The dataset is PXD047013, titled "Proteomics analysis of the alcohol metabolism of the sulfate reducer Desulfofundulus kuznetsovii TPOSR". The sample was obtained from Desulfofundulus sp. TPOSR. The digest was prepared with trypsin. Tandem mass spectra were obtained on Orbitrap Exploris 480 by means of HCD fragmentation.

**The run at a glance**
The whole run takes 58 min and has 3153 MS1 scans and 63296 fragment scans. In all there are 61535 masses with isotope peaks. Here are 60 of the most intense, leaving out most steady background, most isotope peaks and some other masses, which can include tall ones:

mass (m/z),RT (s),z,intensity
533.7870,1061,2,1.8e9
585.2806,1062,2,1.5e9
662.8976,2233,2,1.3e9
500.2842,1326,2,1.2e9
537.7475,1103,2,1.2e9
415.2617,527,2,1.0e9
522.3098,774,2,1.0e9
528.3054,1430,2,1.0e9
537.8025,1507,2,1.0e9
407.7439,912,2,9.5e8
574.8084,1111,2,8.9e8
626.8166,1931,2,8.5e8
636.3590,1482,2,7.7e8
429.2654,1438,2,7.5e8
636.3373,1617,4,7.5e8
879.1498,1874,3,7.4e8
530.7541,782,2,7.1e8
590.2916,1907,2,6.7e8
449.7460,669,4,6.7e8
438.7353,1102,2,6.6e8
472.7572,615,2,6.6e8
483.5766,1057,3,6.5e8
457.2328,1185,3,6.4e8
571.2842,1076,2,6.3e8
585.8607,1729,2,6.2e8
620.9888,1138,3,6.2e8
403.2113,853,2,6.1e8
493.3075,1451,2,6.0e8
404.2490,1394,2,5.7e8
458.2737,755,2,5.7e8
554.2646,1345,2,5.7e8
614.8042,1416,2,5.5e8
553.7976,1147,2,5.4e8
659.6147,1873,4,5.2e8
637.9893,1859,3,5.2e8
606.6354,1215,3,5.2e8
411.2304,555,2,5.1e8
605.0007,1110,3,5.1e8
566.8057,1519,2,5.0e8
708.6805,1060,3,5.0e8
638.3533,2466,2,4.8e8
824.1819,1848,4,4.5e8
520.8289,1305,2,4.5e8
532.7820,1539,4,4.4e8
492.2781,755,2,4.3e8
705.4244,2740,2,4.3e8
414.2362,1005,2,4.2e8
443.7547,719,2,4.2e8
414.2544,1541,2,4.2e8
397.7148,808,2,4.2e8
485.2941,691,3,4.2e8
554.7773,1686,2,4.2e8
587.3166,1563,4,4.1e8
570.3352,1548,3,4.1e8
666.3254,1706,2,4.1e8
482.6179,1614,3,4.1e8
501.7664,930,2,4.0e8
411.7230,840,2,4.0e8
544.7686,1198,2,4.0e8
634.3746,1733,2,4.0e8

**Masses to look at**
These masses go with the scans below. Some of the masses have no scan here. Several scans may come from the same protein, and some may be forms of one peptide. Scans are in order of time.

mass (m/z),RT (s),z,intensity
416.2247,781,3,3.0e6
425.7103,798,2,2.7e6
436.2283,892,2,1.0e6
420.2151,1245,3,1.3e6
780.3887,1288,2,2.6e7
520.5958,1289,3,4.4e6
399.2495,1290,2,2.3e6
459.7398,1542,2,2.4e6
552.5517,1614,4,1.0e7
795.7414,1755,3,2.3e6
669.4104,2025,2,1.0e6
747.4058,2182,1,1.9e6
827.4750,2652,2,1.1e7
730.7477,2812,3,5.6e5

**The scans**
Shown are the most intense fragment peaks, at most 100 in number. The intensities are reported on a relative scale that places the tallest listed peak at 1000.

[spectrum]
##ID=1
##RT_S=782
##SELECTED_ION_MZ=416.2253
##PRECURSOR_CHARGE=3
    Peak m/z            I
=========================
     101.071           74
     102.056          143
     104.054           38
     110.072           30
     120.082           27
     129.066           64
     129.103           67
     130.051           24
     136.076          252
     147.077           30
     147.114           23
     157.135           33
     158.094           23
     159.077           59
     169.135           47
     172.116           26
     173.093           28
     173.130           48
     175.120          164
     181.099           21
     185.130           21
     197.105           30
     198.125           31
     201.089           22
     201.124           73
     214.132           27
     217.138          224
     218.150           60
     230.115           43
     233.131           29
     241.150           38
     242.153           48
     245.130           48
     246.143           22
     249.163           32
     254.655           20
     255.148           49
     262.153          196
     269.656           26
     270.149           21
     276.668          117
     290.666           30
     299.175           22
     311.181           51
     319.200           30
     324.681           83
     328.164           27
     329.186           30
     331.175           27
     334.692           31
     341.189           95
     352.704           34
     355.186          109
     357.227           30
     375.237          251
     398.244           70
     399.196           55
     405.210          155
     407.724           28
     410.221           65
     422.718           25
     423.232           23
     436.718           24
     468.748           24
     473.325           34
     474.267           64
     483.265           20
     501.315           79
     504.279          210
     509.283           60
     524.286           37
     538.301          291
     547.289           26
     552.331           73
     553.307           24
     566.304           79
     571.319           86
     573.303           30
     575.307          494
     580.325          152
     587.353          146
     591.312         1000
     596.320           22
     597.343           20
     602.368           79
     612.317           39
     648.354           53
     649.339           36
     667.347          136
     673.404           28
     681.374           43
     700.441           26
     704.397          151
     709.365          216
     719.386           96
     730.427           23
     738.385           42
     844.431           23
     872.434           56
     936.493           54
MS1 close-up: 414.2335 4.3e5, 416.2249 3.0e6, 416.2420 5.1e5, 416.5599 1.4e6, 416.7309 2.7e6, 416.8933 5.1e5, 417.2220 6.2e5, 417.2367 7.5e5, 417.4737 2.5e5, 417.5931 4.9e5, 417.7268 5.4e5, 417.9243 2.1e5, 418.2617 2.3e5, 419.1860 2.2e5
Annotated peaks: 175.120 is y1 +R | 262.153 is y2 +S | 375.237 is y3 +I | 538.301 is y4 +Y | 269.656 is y4 2+ | 667.347 is y5 +E | 738.385 is y6 +A | 936.493 is y8 +PT | 468.748 is y8 2+ | 575.307 is y10 2+ +GR | 311.181 is b3 +PGR | 509.283 is b5 +PT | 255.148 is b5 2+ | 580.325 is b6 +A | 290.666 is b6 2+ | 709.365 is b7 +E | 355.186 is b7 2+ | 872.434 is b8 +Y | 436.718 is b8 2+ | 158.094 is y1-NH3 | 245.130 is y2-NH3 | 357.227 is y3-H2O | 649.339 is y5-H2O | 566.304 is y10-H2O 2+ | 246.143 is b5-H2O 2+ | 552.331 is a6 | 681.374 is a7 | 844.431 is a8 | 410.221 is parent-H2O 3+ | 270.149 is PTA internal | 102.056 is E immonium | 136.076 is Y immonium
Candidate peptides:
* PGRPTAEYISR, firm
Protein: Protein translocase subunit SecY (secY, A0A1M6G9N7, Desulfofundulus thermosubterraneus)

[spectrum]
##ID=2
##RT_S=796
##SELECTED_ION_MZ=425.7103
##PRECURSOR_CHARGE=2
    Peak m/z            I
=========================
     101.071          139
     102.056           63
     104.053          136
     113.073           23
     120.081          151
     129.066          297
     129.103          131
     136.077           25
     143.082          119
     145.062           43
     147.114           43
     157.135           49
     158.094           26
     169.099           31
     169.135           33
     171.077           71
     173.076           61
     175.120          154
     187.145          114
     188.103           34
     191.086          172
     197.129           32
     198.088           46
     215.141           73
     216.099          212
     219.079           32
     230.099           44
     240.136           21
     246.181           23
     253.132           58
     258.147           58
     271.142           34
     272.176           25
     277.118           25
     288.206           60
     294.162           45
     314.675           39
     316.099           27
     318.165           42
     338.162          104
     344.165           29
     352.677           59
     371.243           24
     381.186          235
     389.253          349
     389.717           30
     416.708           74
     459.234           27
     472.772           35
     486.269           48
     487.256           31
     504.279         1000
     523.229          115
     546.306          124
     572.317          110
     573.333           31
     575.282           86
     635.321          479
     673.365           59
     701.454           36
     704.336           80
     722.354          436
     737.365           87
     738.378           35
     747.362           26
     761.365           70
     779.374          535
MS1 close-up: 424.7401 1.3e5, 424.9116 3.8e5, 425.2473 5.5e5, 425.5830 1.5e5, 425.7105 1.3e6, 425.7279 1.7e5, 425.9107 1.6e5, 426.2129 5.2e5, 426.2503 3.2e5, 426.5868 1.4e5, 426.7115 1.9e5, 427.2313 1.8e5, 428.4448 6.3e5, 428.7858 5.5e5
Annotated peaks: 175.120 is y1 +R | 288.206 is y2 +L | 389.253 is y3 +T | 504.279 is y4 +D | 635.321 is y5 +M | 318.165 is y5 2+ | 722.354 is y6 +S | 779.374 is y7 +G | 129.066 is b2 +AG | 216.099 is b3 +S | 158.094 is y1-NH3 | 371.243 is y3-H2O | 486.269 is y4-H2O | 487.256 is y4-NH3 | 704.336 is y6-H2O | 352.677 is y6-H2O 2+ | 761.365 is y7-H2O | 381.186 is y7-H2O 2+ | 198.088 is b3-H2O | 101.071 is a2 | 188.103 is a3 | 416.708 is parent-H2O 2+ | 145.062 is GS internal | 187.145 is TL-CO internal | 191.086 is SM-CO internal | 197.129 is TL-H2O internal | 215.141 is TL internal | 219.079 is SM internal | 104.053 is M immonium
Candidate peptides:
* AGSMDTLR, firm
Protein: HD domain-containing protein (SAMN02745219_01050, A0A1M6DXW0, Desulfofundulus thermosubterraneus)

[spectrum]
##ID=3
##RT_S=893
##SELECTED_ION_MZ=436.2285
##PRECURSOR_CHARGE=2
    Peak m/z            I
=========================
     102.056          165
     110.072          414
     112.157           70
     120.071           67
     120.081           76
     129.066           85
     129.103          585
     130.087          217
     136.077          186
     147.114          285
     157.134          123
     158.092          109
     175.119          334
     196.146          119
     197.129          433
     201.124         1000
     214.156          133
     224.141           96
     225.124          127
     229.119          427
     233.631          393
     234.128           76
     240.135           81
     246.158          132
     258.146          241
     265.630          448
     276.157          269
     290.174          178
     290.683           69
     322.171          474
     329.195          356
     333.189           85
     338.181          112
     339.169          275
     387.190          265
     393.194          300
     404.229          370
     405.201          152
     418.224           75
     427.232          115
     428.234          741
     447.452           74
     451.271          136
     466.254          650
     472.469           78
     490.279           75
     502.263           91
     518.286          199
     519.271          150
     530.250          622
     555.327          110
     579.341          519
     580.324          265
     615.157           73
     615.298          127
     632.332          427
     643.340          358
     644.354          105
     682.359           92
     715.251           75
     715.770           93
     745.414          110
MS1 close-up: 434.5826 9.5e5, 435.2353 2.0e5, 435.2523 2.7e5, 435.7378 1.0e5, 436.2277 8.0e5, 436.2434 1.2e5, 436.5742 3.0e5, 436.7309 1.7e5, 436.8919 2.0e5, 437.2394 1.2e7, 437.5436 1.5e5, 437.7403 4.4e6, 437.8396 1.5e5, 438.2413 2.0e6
Annotated peaks: 175.119 is y1 +R | 246.158 is y2 +A | 393.194 is y3 +M[Oxidation] | 530.250 is y4 +H | 265.630 is y4 2+ | 643.340 is y5 +L | 322.171 is y5 2+ | 229.119 is b2 +DL | 240.135 is b4 2+ +LH | 158.092 is y1-NH3 | 329.195 is y3-CH4SO | 466.254 is y4-CH4SO | 233.631 is y4-CH4SO 2+ | 579.341 is y5-CH4SO | 290.174 is y5-CH4SO 2+ | 201.124 is a2 | 404.229 is parent-CH4SO 2+ | 110.072 is H immonium
Candidate peptides:
* DLLHM[Oxidation]AR, good
Protein: Flagellar biosynthesis protein FlhF (SAMN02745219_01568, A0A1M6FVQ5, Desulfofundulus thermosubterraneus)

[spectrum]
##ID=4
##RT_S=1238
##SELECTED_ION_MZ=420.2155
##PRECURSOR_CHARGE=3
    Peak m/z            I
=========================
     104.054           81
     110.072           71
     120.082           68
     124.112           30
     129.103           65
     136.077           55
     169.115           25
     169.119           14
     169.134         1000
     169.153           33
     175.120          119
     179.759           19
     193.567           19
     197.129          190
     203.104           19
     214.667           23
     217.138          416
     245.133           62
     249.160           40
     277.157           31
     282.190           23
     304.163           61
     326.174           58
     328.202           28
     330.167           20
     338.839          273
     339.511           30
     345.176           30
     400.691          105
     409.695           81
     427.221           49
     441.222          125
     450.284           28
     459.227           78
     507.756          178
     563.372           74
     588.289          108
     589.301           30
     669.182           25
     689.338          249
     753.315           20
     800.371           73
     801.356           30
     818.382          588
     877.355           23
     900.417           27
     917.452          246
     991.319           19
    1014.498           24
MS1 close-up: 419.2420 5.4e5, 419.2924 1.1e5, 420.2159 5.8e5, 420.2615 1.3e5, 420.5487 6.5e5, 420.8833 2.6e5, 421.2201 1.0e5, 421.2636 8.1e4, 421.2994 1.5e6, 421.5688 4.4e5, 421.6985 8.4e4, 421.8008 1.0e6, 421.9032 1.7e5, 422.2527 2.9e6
Annotated peaks: 175.120 is y1 +R | 304.163 is y2 +E | 441.222 is y3 +H | 588.289 is y4 +F | 689.338 is y5 +T | 345.176 is y5 2+ | 818.382 is y6 +E | 409.695 is y6 2+ | 917.452 is y7 +V | 459.227 is y7 2+ | 1014.498 is y8 +P | 507.756 is y8 2+ | 338.839 is y8 3+ | 245.133 is b2 +LM | 800.371 is y6-H2O | 801.356 is y6-NH3 | 400.691 is y6-H2O 2+ | 900.417 is y7-NH3 | 217.138 is a2 | 169.134 is PV-CO internal | 197.129 is PV internal | 326.174 is PVE internal | 330.167 is VET internal | 427.221 is PVET internal | 104.054 is M immonium | 110.072 is H immonium | 120.082 is F immonium
Candidate peptides:
* LMPVETFHER, firm
Protein: Malate/lactate/ureidoglycolate dehydrogenase, LDH2 family (SAMN02745219_00780, A0A1M6CWV7, Desulfofundulus thermosubterraneus)

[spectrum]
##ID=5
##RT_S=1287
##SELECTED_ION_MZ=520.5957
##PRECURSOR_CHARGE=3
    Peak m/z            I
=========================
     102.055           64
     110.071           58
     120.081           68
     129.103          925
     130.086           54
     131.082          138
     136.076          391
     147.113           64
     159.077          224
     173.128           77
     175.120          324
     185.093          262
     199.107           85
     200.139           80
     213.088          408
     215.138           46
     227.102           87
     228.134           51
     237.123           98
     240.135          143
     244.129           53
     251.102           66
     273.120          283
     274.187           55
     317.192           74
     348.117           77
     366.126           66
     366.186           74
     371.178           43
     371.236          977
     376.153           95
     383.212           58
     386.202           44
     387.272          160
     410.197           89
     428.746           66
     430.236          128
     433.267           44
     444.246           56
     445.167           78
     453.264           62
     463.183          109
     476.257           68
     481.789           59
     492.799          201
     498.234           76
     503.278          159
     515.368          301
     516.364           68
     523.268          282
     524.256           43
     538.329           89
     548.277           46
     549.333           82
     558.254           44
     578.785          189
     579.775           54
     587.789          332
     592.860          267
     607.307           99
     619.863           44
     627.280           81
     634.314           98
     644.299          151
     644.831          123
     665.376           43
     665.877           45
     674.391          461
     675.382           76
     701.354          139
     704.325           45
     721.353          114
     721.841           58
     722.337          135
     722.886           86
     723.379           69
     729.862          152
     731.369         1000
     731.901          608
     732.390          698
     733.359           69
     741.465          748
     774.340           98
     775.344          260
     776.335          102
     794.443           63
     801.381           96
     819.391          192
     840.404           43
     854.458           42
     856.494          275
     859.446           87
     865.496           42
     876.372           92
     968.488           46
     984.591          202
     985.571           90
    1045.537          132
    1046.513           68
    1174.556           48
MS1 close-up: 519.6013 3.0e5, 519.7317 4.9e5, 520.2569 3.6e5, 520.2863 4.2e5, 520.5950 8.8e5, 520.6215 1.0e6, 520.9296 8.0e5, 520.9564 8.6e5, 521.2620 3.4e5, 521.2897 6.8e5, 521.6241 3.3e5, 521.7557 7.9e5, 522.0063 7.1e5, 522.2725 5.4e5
Annotated peaks: 175.120 is y1 +R | 317.192 is y3 +AA | 503.278 is y4 +W | 634.314 is y5 +M | 731.369 is y6 +P | 366.186 is y6 2+ | 430.236 is y7 2+ +K | 1045.537 is y9 +GE | 523.268 is y9 2+ | 1174.556 is y10 +E | 587.789 is y10 2+ | 701.354 is y12 2+ +NL | 729.862 is y13 2+ +G | 159.077 is b2 +TG | 273.120 is b3 +N | 386.202 is b4 +L | 578.785 is y10-H2O 2+ | 721.353 is y13-NH3 2+ | 131.082 is a2 | 102.055 is E immonium
Candidate peptides:
* TGNLEGEKPMWAAR, firm
Protein: Thiamine thiazole synthase (thi4, A0A1M6K7G9, Desulfofundulus thermosubterraneus)

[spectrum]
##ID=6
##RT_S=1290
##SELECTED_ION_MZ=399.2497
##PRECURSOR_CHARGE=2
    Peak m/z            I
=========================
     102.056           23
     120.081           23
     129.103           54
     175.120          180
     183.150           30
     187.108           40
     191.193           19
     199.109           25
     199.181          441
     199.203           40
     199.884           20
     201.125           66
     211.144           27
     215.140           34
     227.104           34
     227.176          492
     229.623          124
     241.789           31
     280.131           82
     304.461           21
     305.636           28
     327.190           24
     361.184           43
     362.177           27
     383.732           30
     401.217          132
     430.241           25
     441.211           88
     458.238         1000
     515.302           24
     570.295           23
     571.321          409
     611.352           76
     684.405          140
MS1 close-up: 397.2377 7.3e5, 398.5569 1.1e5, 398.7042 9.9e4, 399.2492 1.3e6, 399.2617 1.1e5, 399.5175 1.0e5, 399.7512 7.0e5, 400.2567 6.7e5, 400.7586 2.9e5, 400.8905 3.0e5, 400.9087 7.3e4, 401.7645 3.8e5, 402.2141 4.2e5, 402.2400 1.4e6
Annotated peaks: 175.120 is y1 +R | 361.184 is y3 +GE | 458.238 is y4 +P | 229.623 is y4 2+ | 571.321 is y5 +I | 684.405 is y6 +L | 227.176 is b2 +IL | 441.211 is y4-NH3 | 199.181 is a2 | 183.150 is IP-CO internal | 211.144 is IP internal | 102.056 is E immonium
Candidate peptides:
* ILIPGER, fair
Protein: Malate/lactate/ureidoglycolate dehydrogenase, LDH2 family (SAMN02745219_00780, A0A1M6CWV7, Desulfofundulus thermosubterraneus), if the peptide is right

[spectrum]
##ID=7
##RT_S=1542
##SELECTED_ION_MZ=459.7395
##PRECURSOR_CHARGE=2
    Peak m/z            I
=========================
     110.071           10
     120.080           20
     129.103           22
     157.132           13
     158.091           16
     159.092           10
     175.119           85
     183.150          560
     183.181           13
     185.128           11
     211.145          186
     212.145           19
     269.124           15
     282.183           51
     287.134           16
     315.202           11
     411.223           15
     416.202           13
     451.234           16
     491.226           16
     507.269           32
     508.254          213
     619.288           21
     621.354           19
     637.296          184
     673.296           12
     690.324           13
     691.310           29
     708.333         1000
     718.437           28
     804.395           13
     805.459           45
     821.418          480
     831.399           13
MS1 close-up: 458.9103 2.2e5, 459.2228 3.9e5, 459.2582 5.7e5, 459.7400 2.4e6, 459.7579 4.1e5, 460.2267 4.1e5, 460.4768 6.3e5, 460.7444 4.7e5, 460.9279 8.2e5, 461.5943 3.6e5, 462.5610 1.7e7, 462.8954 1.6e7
Annotated peaks: 175.119 is y1 +R | 451.234 is y3 +FE | 508.254 is y4 +G | 637.296 is y5 +E | 708.333 is y6 +A | 821.418 is y7 +L | 211.145 is b2 +PL | 282.183 is b3 +A | 411.223 is b4 +E | 158.091 is y1-NH3 | 287.134 is y2-NH3 | 491.226 is y4-NH3 | 619.288 is y5-H2O | 690.324 is y6-H2O | 691.310 is y6-NH3 | 804.395 is y7-NH3 | 183.150 is a2 | 157.132 is LA-CO internal | 185.128 is LA internal | 120.080 is F immonium
Candidate peptides:
* PLAEGFER, firm
Protein: Malate/lactate/ureidoglycolate dehydrogenase, LDH2 family (SAMN02745219_00780, A0A1M6CWV7, Desulfofundulus thermosubterraneus)

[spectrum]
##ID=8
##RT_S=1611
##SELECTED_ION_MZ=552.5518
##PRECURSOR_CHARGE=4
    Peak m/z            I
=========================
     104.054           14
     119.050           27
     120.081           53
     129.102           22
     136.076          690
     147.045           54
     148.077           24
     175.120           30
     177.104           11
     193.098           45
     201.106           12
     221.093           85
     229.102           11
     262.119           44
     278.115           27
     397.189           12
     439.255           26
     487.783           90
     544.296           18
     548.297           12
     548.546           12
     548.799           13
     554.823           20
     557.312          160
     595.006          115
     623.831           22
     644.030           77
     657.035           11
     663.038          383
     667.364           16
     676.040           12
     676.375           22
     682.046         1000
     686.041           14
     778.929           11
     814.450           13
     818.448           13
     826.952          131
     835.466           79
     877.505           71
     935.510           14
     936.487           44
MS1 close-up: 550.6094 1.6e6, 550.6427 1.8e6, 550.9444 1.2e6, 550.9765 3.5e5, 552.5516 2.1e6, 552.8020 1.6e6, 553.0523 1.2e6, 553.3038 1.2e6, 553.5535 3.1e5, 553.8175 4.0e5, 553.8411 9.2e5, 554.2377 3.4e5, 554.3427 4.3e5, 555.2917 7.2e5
Annotated peaks: 175.120 is y1 +R | 936.487 is y8 | 623.831 is y11 2+ +PGR | 835.466 is y15 2+ | 557.312 is y15 3+ | 595.006 is y16 3+ +I | 644.030 is y17 3+ +F | 663.038 is y18 3+ +G | 682.046 is y19 3+ +G | 221.093 is b2 +YG | 278.115 is b3 +G | 826.952 is y15-NH3 2+ | 676.375 is b13-NH3 2+ | 193.098 is a2 | 548.297 is parent-NH3 4+ | 262.119 is GGF internal | 120.081 is F immonium | 136.076 is Y immonium | 548.546 is parent-NH3 4+ 13C | 548.799 is parent-NH3 4+ 13C2
Candidate peptides:
* YGGFIPGIRPGRPTAEYISR, good
Protein: Protein translocase subunit SecY (secY, A0A1M6G9N7, Desulfofundulus thermosubterraneus)

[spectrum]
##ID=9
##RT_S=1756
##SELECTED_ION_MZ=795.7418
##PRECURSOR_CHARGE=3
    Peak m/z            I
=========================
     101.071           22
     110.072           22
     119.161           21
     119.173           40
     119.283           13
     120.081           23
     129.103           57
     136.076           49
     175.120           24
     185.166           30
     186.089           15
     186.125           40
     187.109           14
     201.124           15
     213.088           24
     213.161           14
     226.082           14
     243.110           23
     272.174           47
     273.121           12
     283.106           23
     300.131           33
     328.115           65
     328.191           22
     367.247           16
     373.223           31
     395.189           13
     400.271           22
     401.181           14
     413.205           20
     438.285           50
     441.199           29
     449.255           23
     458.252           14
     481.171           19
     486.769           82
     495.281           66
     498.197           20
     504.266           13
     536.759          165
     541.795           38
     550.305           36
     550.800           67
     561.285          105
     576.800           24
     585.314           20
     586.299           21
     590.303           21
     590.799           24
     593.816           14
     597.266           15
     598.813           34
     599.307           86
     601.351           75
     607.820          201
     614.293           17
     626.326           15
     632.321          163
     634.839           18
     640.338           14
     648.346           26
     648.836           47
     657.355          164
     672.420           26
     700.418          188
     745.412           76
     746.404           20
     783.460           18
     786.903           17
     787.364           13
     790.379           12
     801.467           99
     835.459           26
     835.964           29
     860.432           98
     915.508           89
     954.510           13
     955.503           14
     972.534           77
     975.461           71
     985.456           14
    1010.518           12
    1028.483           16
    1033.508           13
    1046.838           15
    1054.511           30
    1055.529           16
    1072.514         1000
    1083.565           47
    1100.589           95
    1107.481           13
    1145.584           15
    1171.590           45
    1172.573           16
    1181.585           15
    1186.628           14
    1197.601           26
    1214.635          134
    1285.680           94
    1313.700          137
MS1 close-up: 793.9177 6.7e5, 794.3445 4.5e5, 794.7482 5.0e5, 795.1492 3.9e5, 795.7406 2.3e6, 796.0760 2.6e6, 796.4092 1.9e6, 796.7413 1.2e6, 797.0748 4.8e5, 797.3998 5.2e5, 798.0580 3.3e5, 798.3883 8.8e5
Annotated peaks: 175.120 is y1 +R | 272.174 is y2 +P | 373.223 is y3 +T | 504.266 is y4 +M | 561.285 is y5 +G | 632.321 is y6 +A | 745.412 is y7 +I | 860.432 is y8 +D | 975.461 is y9 +D | 1072.514 is y10 +P | 536.759 is y10 2+ | 1171.590 is y11 +V | 586.299 is y11 2+ | 367.247 is b3 +RPL | 438.285 is b4 +A | 601.351 is b5 +Y | 700.418 is b6 +V | 801.467 is b7 +T | 915.508 is b8 +N | 972.534 is b9 +G | 486.769 is b9 2+ | 1100.589 is b10 +Q | 550.800 is b10 2+ | 1214.635 is b11 +N | 607.820 is b11 2+ | 1313.700 is b12 +V | 657.355 is b12 2+ | 1054.511 is y10-H2O | 783.460 is b7-H2O | 449.255 is b8-H2O 2+ | 954.510 is b9-H2O | 955.503 is b9-NH3 | 1083.565 is b10-NH3 | 541.795 is b10-H2O 2+ | 1197.601 is b11-NH3 | 598.813 is b11-H2O 2+ | 599.307 is b11-NH3 2+ | 648.346 is b12-H2O 2+ | 648.836 is b12-NH3 2+ | 672.420 is a6 | 186.089 is GQ internal | 201.124 is VT internal | 213.088 is PD internal | 243.110 is QN internal | 273.121 is TNG internal | 300.131 is NGQ internal | 328.115 is PDD internal | 401.181 is TNGQ internal | 441.199 is PDDI internal | 101.071 is Q immonium | 136.076 is Y immonium
Candidate peptides:
* RPLAYVTNGQNVPDDIAGMTPR, firm
Protein: Flagellar biosynthesis protein FlhF (SAMN02745219_01568, A0A1M6FVQ5, Desulfofundulus thermosubterraneus)

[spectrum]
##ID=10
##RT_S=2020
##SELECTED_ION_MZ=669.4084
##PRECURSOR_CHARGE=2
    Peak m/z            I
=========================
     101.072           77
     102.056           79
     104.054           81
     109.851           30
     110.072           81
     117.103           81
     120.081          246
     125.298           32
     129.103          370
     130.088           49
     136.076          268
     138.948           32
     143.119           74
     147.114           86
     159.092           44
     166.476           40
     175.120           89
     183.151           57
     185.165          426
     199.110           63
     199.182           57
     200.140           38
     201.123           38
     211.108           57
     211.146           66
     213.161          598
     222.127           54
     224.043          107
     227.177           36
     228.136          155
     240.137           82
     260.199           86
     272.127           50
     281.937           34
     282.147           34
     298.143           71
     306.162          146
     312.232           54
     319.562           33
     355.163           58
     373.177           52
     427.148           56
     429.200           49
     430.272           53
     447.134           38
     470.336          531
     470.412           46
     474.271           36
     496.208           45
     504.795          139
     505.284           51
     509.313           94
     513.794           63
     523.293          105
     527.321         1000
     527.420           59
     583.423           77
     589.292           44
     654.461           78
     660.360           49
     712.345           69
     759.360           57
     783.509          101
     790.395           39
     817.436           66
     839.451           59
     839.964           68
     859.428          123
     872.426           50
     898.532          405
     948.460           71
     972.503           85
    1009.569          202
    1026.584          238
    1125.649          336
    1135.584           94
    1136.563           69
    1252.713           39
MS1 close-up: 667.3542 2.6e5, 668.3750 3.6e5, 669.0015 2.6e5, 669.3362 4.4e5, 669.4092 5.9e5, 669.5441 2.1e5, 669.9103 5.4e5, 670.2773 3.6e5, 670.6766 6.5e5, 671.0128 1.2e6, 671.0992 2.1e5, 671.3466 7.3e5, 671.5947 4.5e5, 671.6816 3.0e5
Annotated peaks: 147.114 is y1 +K | 260.199 is y2 +L | 470.336 is y4 +PL | 583.423 is y5 +L | 654.461 is y6 +A | 783.509 is y7 +E | 898.532 is y8 +D | 1026.584 is y9 +Q | 513.794 is y9 2+ | 1125.649 is y10 +V | 213.161 is b2 +IV | 312.232 is b3 +V | 129.103 is y1-H2O | 130.088 is y1-NH3 | 1009.569 is y9-NH3 | 504.795 is y9-H2O 2+ | 505.284 is y9-NH3 2+ | 185.165 is a2 | 429.200 is DEAL internal | 101.072 is Q immonium | 102.056 is E immonium
Candidate peptides:
* IVVQDEALPLLK, firm
Protein: Thiamine thiazole synthase (thi4, A0A1M6K7G9, Desulfofundulus thermosubterraneus)

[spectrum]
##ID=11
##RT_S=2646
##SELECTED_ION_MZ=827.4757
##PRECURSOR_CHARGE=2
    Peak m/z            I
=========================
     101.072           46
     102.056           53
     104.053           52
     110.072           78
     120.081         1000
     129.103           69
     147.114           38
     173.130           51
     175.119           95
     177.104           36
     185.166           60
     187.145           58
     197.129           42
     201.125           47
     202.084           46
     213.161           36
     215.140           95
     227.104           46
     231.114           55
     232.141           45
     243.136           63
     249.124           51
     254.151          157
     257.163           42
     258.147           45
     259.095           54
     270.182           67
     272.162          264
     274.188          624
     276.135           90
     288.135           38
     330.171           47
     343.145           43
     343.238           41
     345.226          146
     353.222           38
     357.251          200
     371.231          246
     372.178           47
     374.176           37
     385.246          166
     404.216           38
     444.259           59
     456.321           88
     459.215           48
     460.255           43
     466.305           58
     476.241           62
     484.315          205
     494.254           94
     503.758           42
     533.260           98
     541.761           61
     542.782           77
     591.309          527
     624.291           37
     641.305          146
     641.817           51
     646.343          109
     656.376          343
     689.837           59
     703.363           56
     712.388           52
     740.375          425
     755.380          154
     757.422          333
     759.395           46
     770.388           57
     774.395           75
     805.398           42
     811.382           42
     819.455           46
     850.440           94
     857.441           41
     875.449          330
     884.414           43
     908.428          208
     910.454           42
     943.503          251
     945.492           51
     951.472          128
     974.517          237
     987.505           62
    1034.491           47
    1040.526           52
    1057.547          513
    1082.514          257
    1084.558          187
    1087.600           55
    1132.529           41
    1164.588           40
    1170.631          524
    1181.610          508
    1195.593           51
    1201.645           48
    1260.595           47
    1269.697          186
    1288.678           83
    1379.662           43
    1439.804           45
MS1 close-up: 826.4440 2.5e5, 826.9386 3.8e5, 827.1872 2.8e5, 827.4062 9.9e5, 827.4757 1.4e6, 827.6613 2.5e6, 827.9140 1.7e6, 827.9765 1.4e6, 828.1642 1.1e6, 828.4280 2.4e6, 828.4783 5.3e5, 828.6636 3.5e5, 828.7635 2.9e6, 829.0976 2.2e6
Annotated peaks: 175.119 is y1 +R | 232.141 is y2 +G | 345.226 is y3 +L | 460.255 is y4 +D | 656.376 is y6 +PV | 757.422 is y7 +T | 943.503 is y8 +W | 1057.547 is y9 +N | 1170.631 is y10 +I | 1269.697 is y11 +V | 1439.804 is y13 +GL | 215.140 is b2 +IT | 272.162 is b3 +G | 385.246 is b4 +L | 484.315 is b5 +V | 1040.526 is y9-NH3 | 197.129 is b2-H2O | 254.151 is b3-H2O | 466.305 is b5-H2O | 187.145 is a2 | 357.251 is a4 | 456.321 is a5 | 270.182 is GLV internal | 371.231 is TGLV internal
Candidate peptides:
* ITGLVINWTPVDLGR, firm
Protein: Thiamine thiazole synthase (thi4, A0A1M6K7G9, Desulfofundulus thermosubterraneus)
Looks chimeric with: VFEHQVPGGMISNLVTQLEEQK, 3+, precursor 828.43. Ions: 147.114 is y1 | 404.216 is y3 | 533.260 is y4 | 641.305 is b5 | 646.343 is y5 | 740.375 is b6 | 875.449 is y7 | 951.472 is b9 | 974.517 is y8 | 1082.514 is b10 | 1087.600 is y9 | 1195.593 is b11 | 1201.645 is y10 | 1288.678 is y11

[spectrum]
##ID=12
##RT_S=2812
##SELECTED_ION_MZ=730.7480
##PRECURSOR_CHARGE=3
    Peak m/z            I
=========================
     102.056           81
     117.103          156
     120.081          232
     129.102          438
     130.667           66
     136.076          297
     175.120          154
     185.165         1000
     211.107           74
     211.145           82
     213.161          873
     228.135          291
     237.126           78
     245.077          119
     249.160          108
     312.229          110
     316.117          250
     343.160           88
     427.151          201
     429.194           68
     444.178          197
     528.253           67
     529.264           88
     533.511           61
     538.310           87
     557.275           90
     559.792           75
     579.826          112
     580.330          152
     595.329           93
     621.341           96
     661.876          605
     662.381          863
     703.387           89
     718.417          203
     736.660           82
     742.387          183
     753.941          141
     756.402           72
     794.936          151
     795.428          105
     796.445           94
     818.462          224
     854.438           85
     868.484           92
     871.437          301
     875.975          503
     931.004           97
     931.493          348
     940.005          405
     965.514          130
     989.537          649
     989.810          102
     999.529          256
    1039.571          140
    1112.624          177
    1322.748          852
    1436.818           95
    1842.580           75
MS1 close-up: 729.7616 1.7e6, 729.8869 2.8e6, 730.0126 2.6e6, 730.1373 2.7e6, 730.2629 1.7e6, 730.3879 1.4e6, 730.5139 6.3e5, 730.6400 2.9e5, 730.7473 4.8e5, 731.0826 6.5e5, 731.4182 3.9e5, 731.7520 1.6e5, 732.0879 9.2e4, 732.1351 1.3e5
Against scan 10, this peptide measures about 852.42 Da heavier. The peaks in common include that scan's b2 and b3. Moved by the same mass, divided by the ion's charge: scan 10's y1 to 999.529 (y8 here), y2 to 1112.624 (y9 here), y4 to 1322.748 (y11 here), y9 2+ to 940.005 (y16 2+ here).
Annotated peaks: 175.120 is y1 +R | 595.329 is y5 | 742.387 is y6 +F | 871.437 is y7 +E | 999.529 is y8 +K | 1112.624 is y9 +L | 1322.748 is y11 +PL | 661.876 is y11 2+ | 718.417 is y12 2+ +L | 753.941 is y13 2+ +A | 818.462 is y14 2+ +E | 875.975 is y15 2+ +D | 940.005 is y16 2+ +Q | 989.537 is y17 2+ +V | 213.161 is b2 +IV | 312.229 is b3 +V | 868.484 is b8 | 931.004 is y16-H2O 2+ | 931.493 is y16-NH3 2+ | 185.165 is a2 | 211.145 is LP internal | 228.135 is VQ internal | 245.077 is DE internal | 316.117 is DEA internal | 343.160 is VQD internal | 102.056 is E immonium | 120.081 is F immonium | 136.076 is Y immonium | 662.381 is y11 2+ 13C
Candidate peptides:
* IVVQDEALPLLKEFGISYR, firm
Protein: Thiamine thiazole synthase (thi4, A0A1M6K7G9, Desulfofundulus thermosubterraneus)

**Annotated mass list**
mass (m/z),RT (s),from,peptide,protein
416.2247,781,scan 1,PGRPTAEYISR,secY
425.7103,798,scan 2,AGSMDTLR,HD domain-containing protein (A0A1M6DXW0)
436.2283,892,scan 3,DLLHM[Oxidation]AR,Flagellar biosynthesis protein FlhF (A0A1M6FVQ5)
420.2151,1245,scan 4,LMPVETFHER,"Malate/lactate/ureidoglycolate dehydrogenase, LDH2 family (A0A1M6CWV7)"
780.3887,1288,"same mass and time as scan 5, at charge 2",TGNLEGEKPMWAAR,thi4
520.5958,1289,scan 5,TGNLEGEKPMWAAR,thi4
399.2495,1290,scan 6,ILIPGER (uncertain),"Malate/lactate/ureidoglycolate dehydrogenase, LDH2 family (A0A1M6CWV7), if the peptide is right"
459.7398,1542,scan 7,PLAEGFER,"Malate/lactate/ureidoglycolate dehydrogenase, LDH2 family (A0A1M6CWV7)"
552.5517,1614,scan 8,YGGFIPGIRPGRPTAEYISR,secY
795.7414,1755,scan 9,RPLAYVTNGQNVPDDIAGMTPR,Flagellar biosynthesis protein FlhF (A0A1M6FVQ5)
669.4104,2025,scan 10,IVVQDEALPLLK,thi4
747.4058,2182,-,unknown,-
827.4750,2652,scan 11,ITGLVINWTPVDLGR,thi4
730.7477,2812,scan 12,IVVQDEALPLLKEFGISYR,thi4

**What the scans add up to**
- Scans 1 and 8: 2 peptides of Protein translocase subunit SecY (secY, A0A1M6G9N7, Desulfofundulus thermosubterraneus). These scans cover residues 335-354 of its 421 residues.
- Scans 3 and 9: 2 peptides of Flagellar biosynthesis protein FlhF (SAMN02745219_01568, A0A1M6FVQ5, Desulfofundulus thermosubterraneus). These scans cover residues 348-354 and 387-408 of its 428 residues.
- Scans 4 and 7: 2 peptides of Malate/lactate/ureidoglycolate dehydrogenase, LDH2 family (SAMN02745219_00780, A0A1M6CWV7, Desulfofundulus thermosubterraneus). These scans cover residues 275-284 and 296-303 of its 347 residues. Scan 6 may belong here too.
- Scans 5, 10, 11 and 12: 4 peptides of Thiamine thiazole synthase (thi4, A0A1M6K7G9, Desulfofundulus thermosubterraneus). These scans cover residues 74-92, 137-151 and 190-203 of its 257 residues.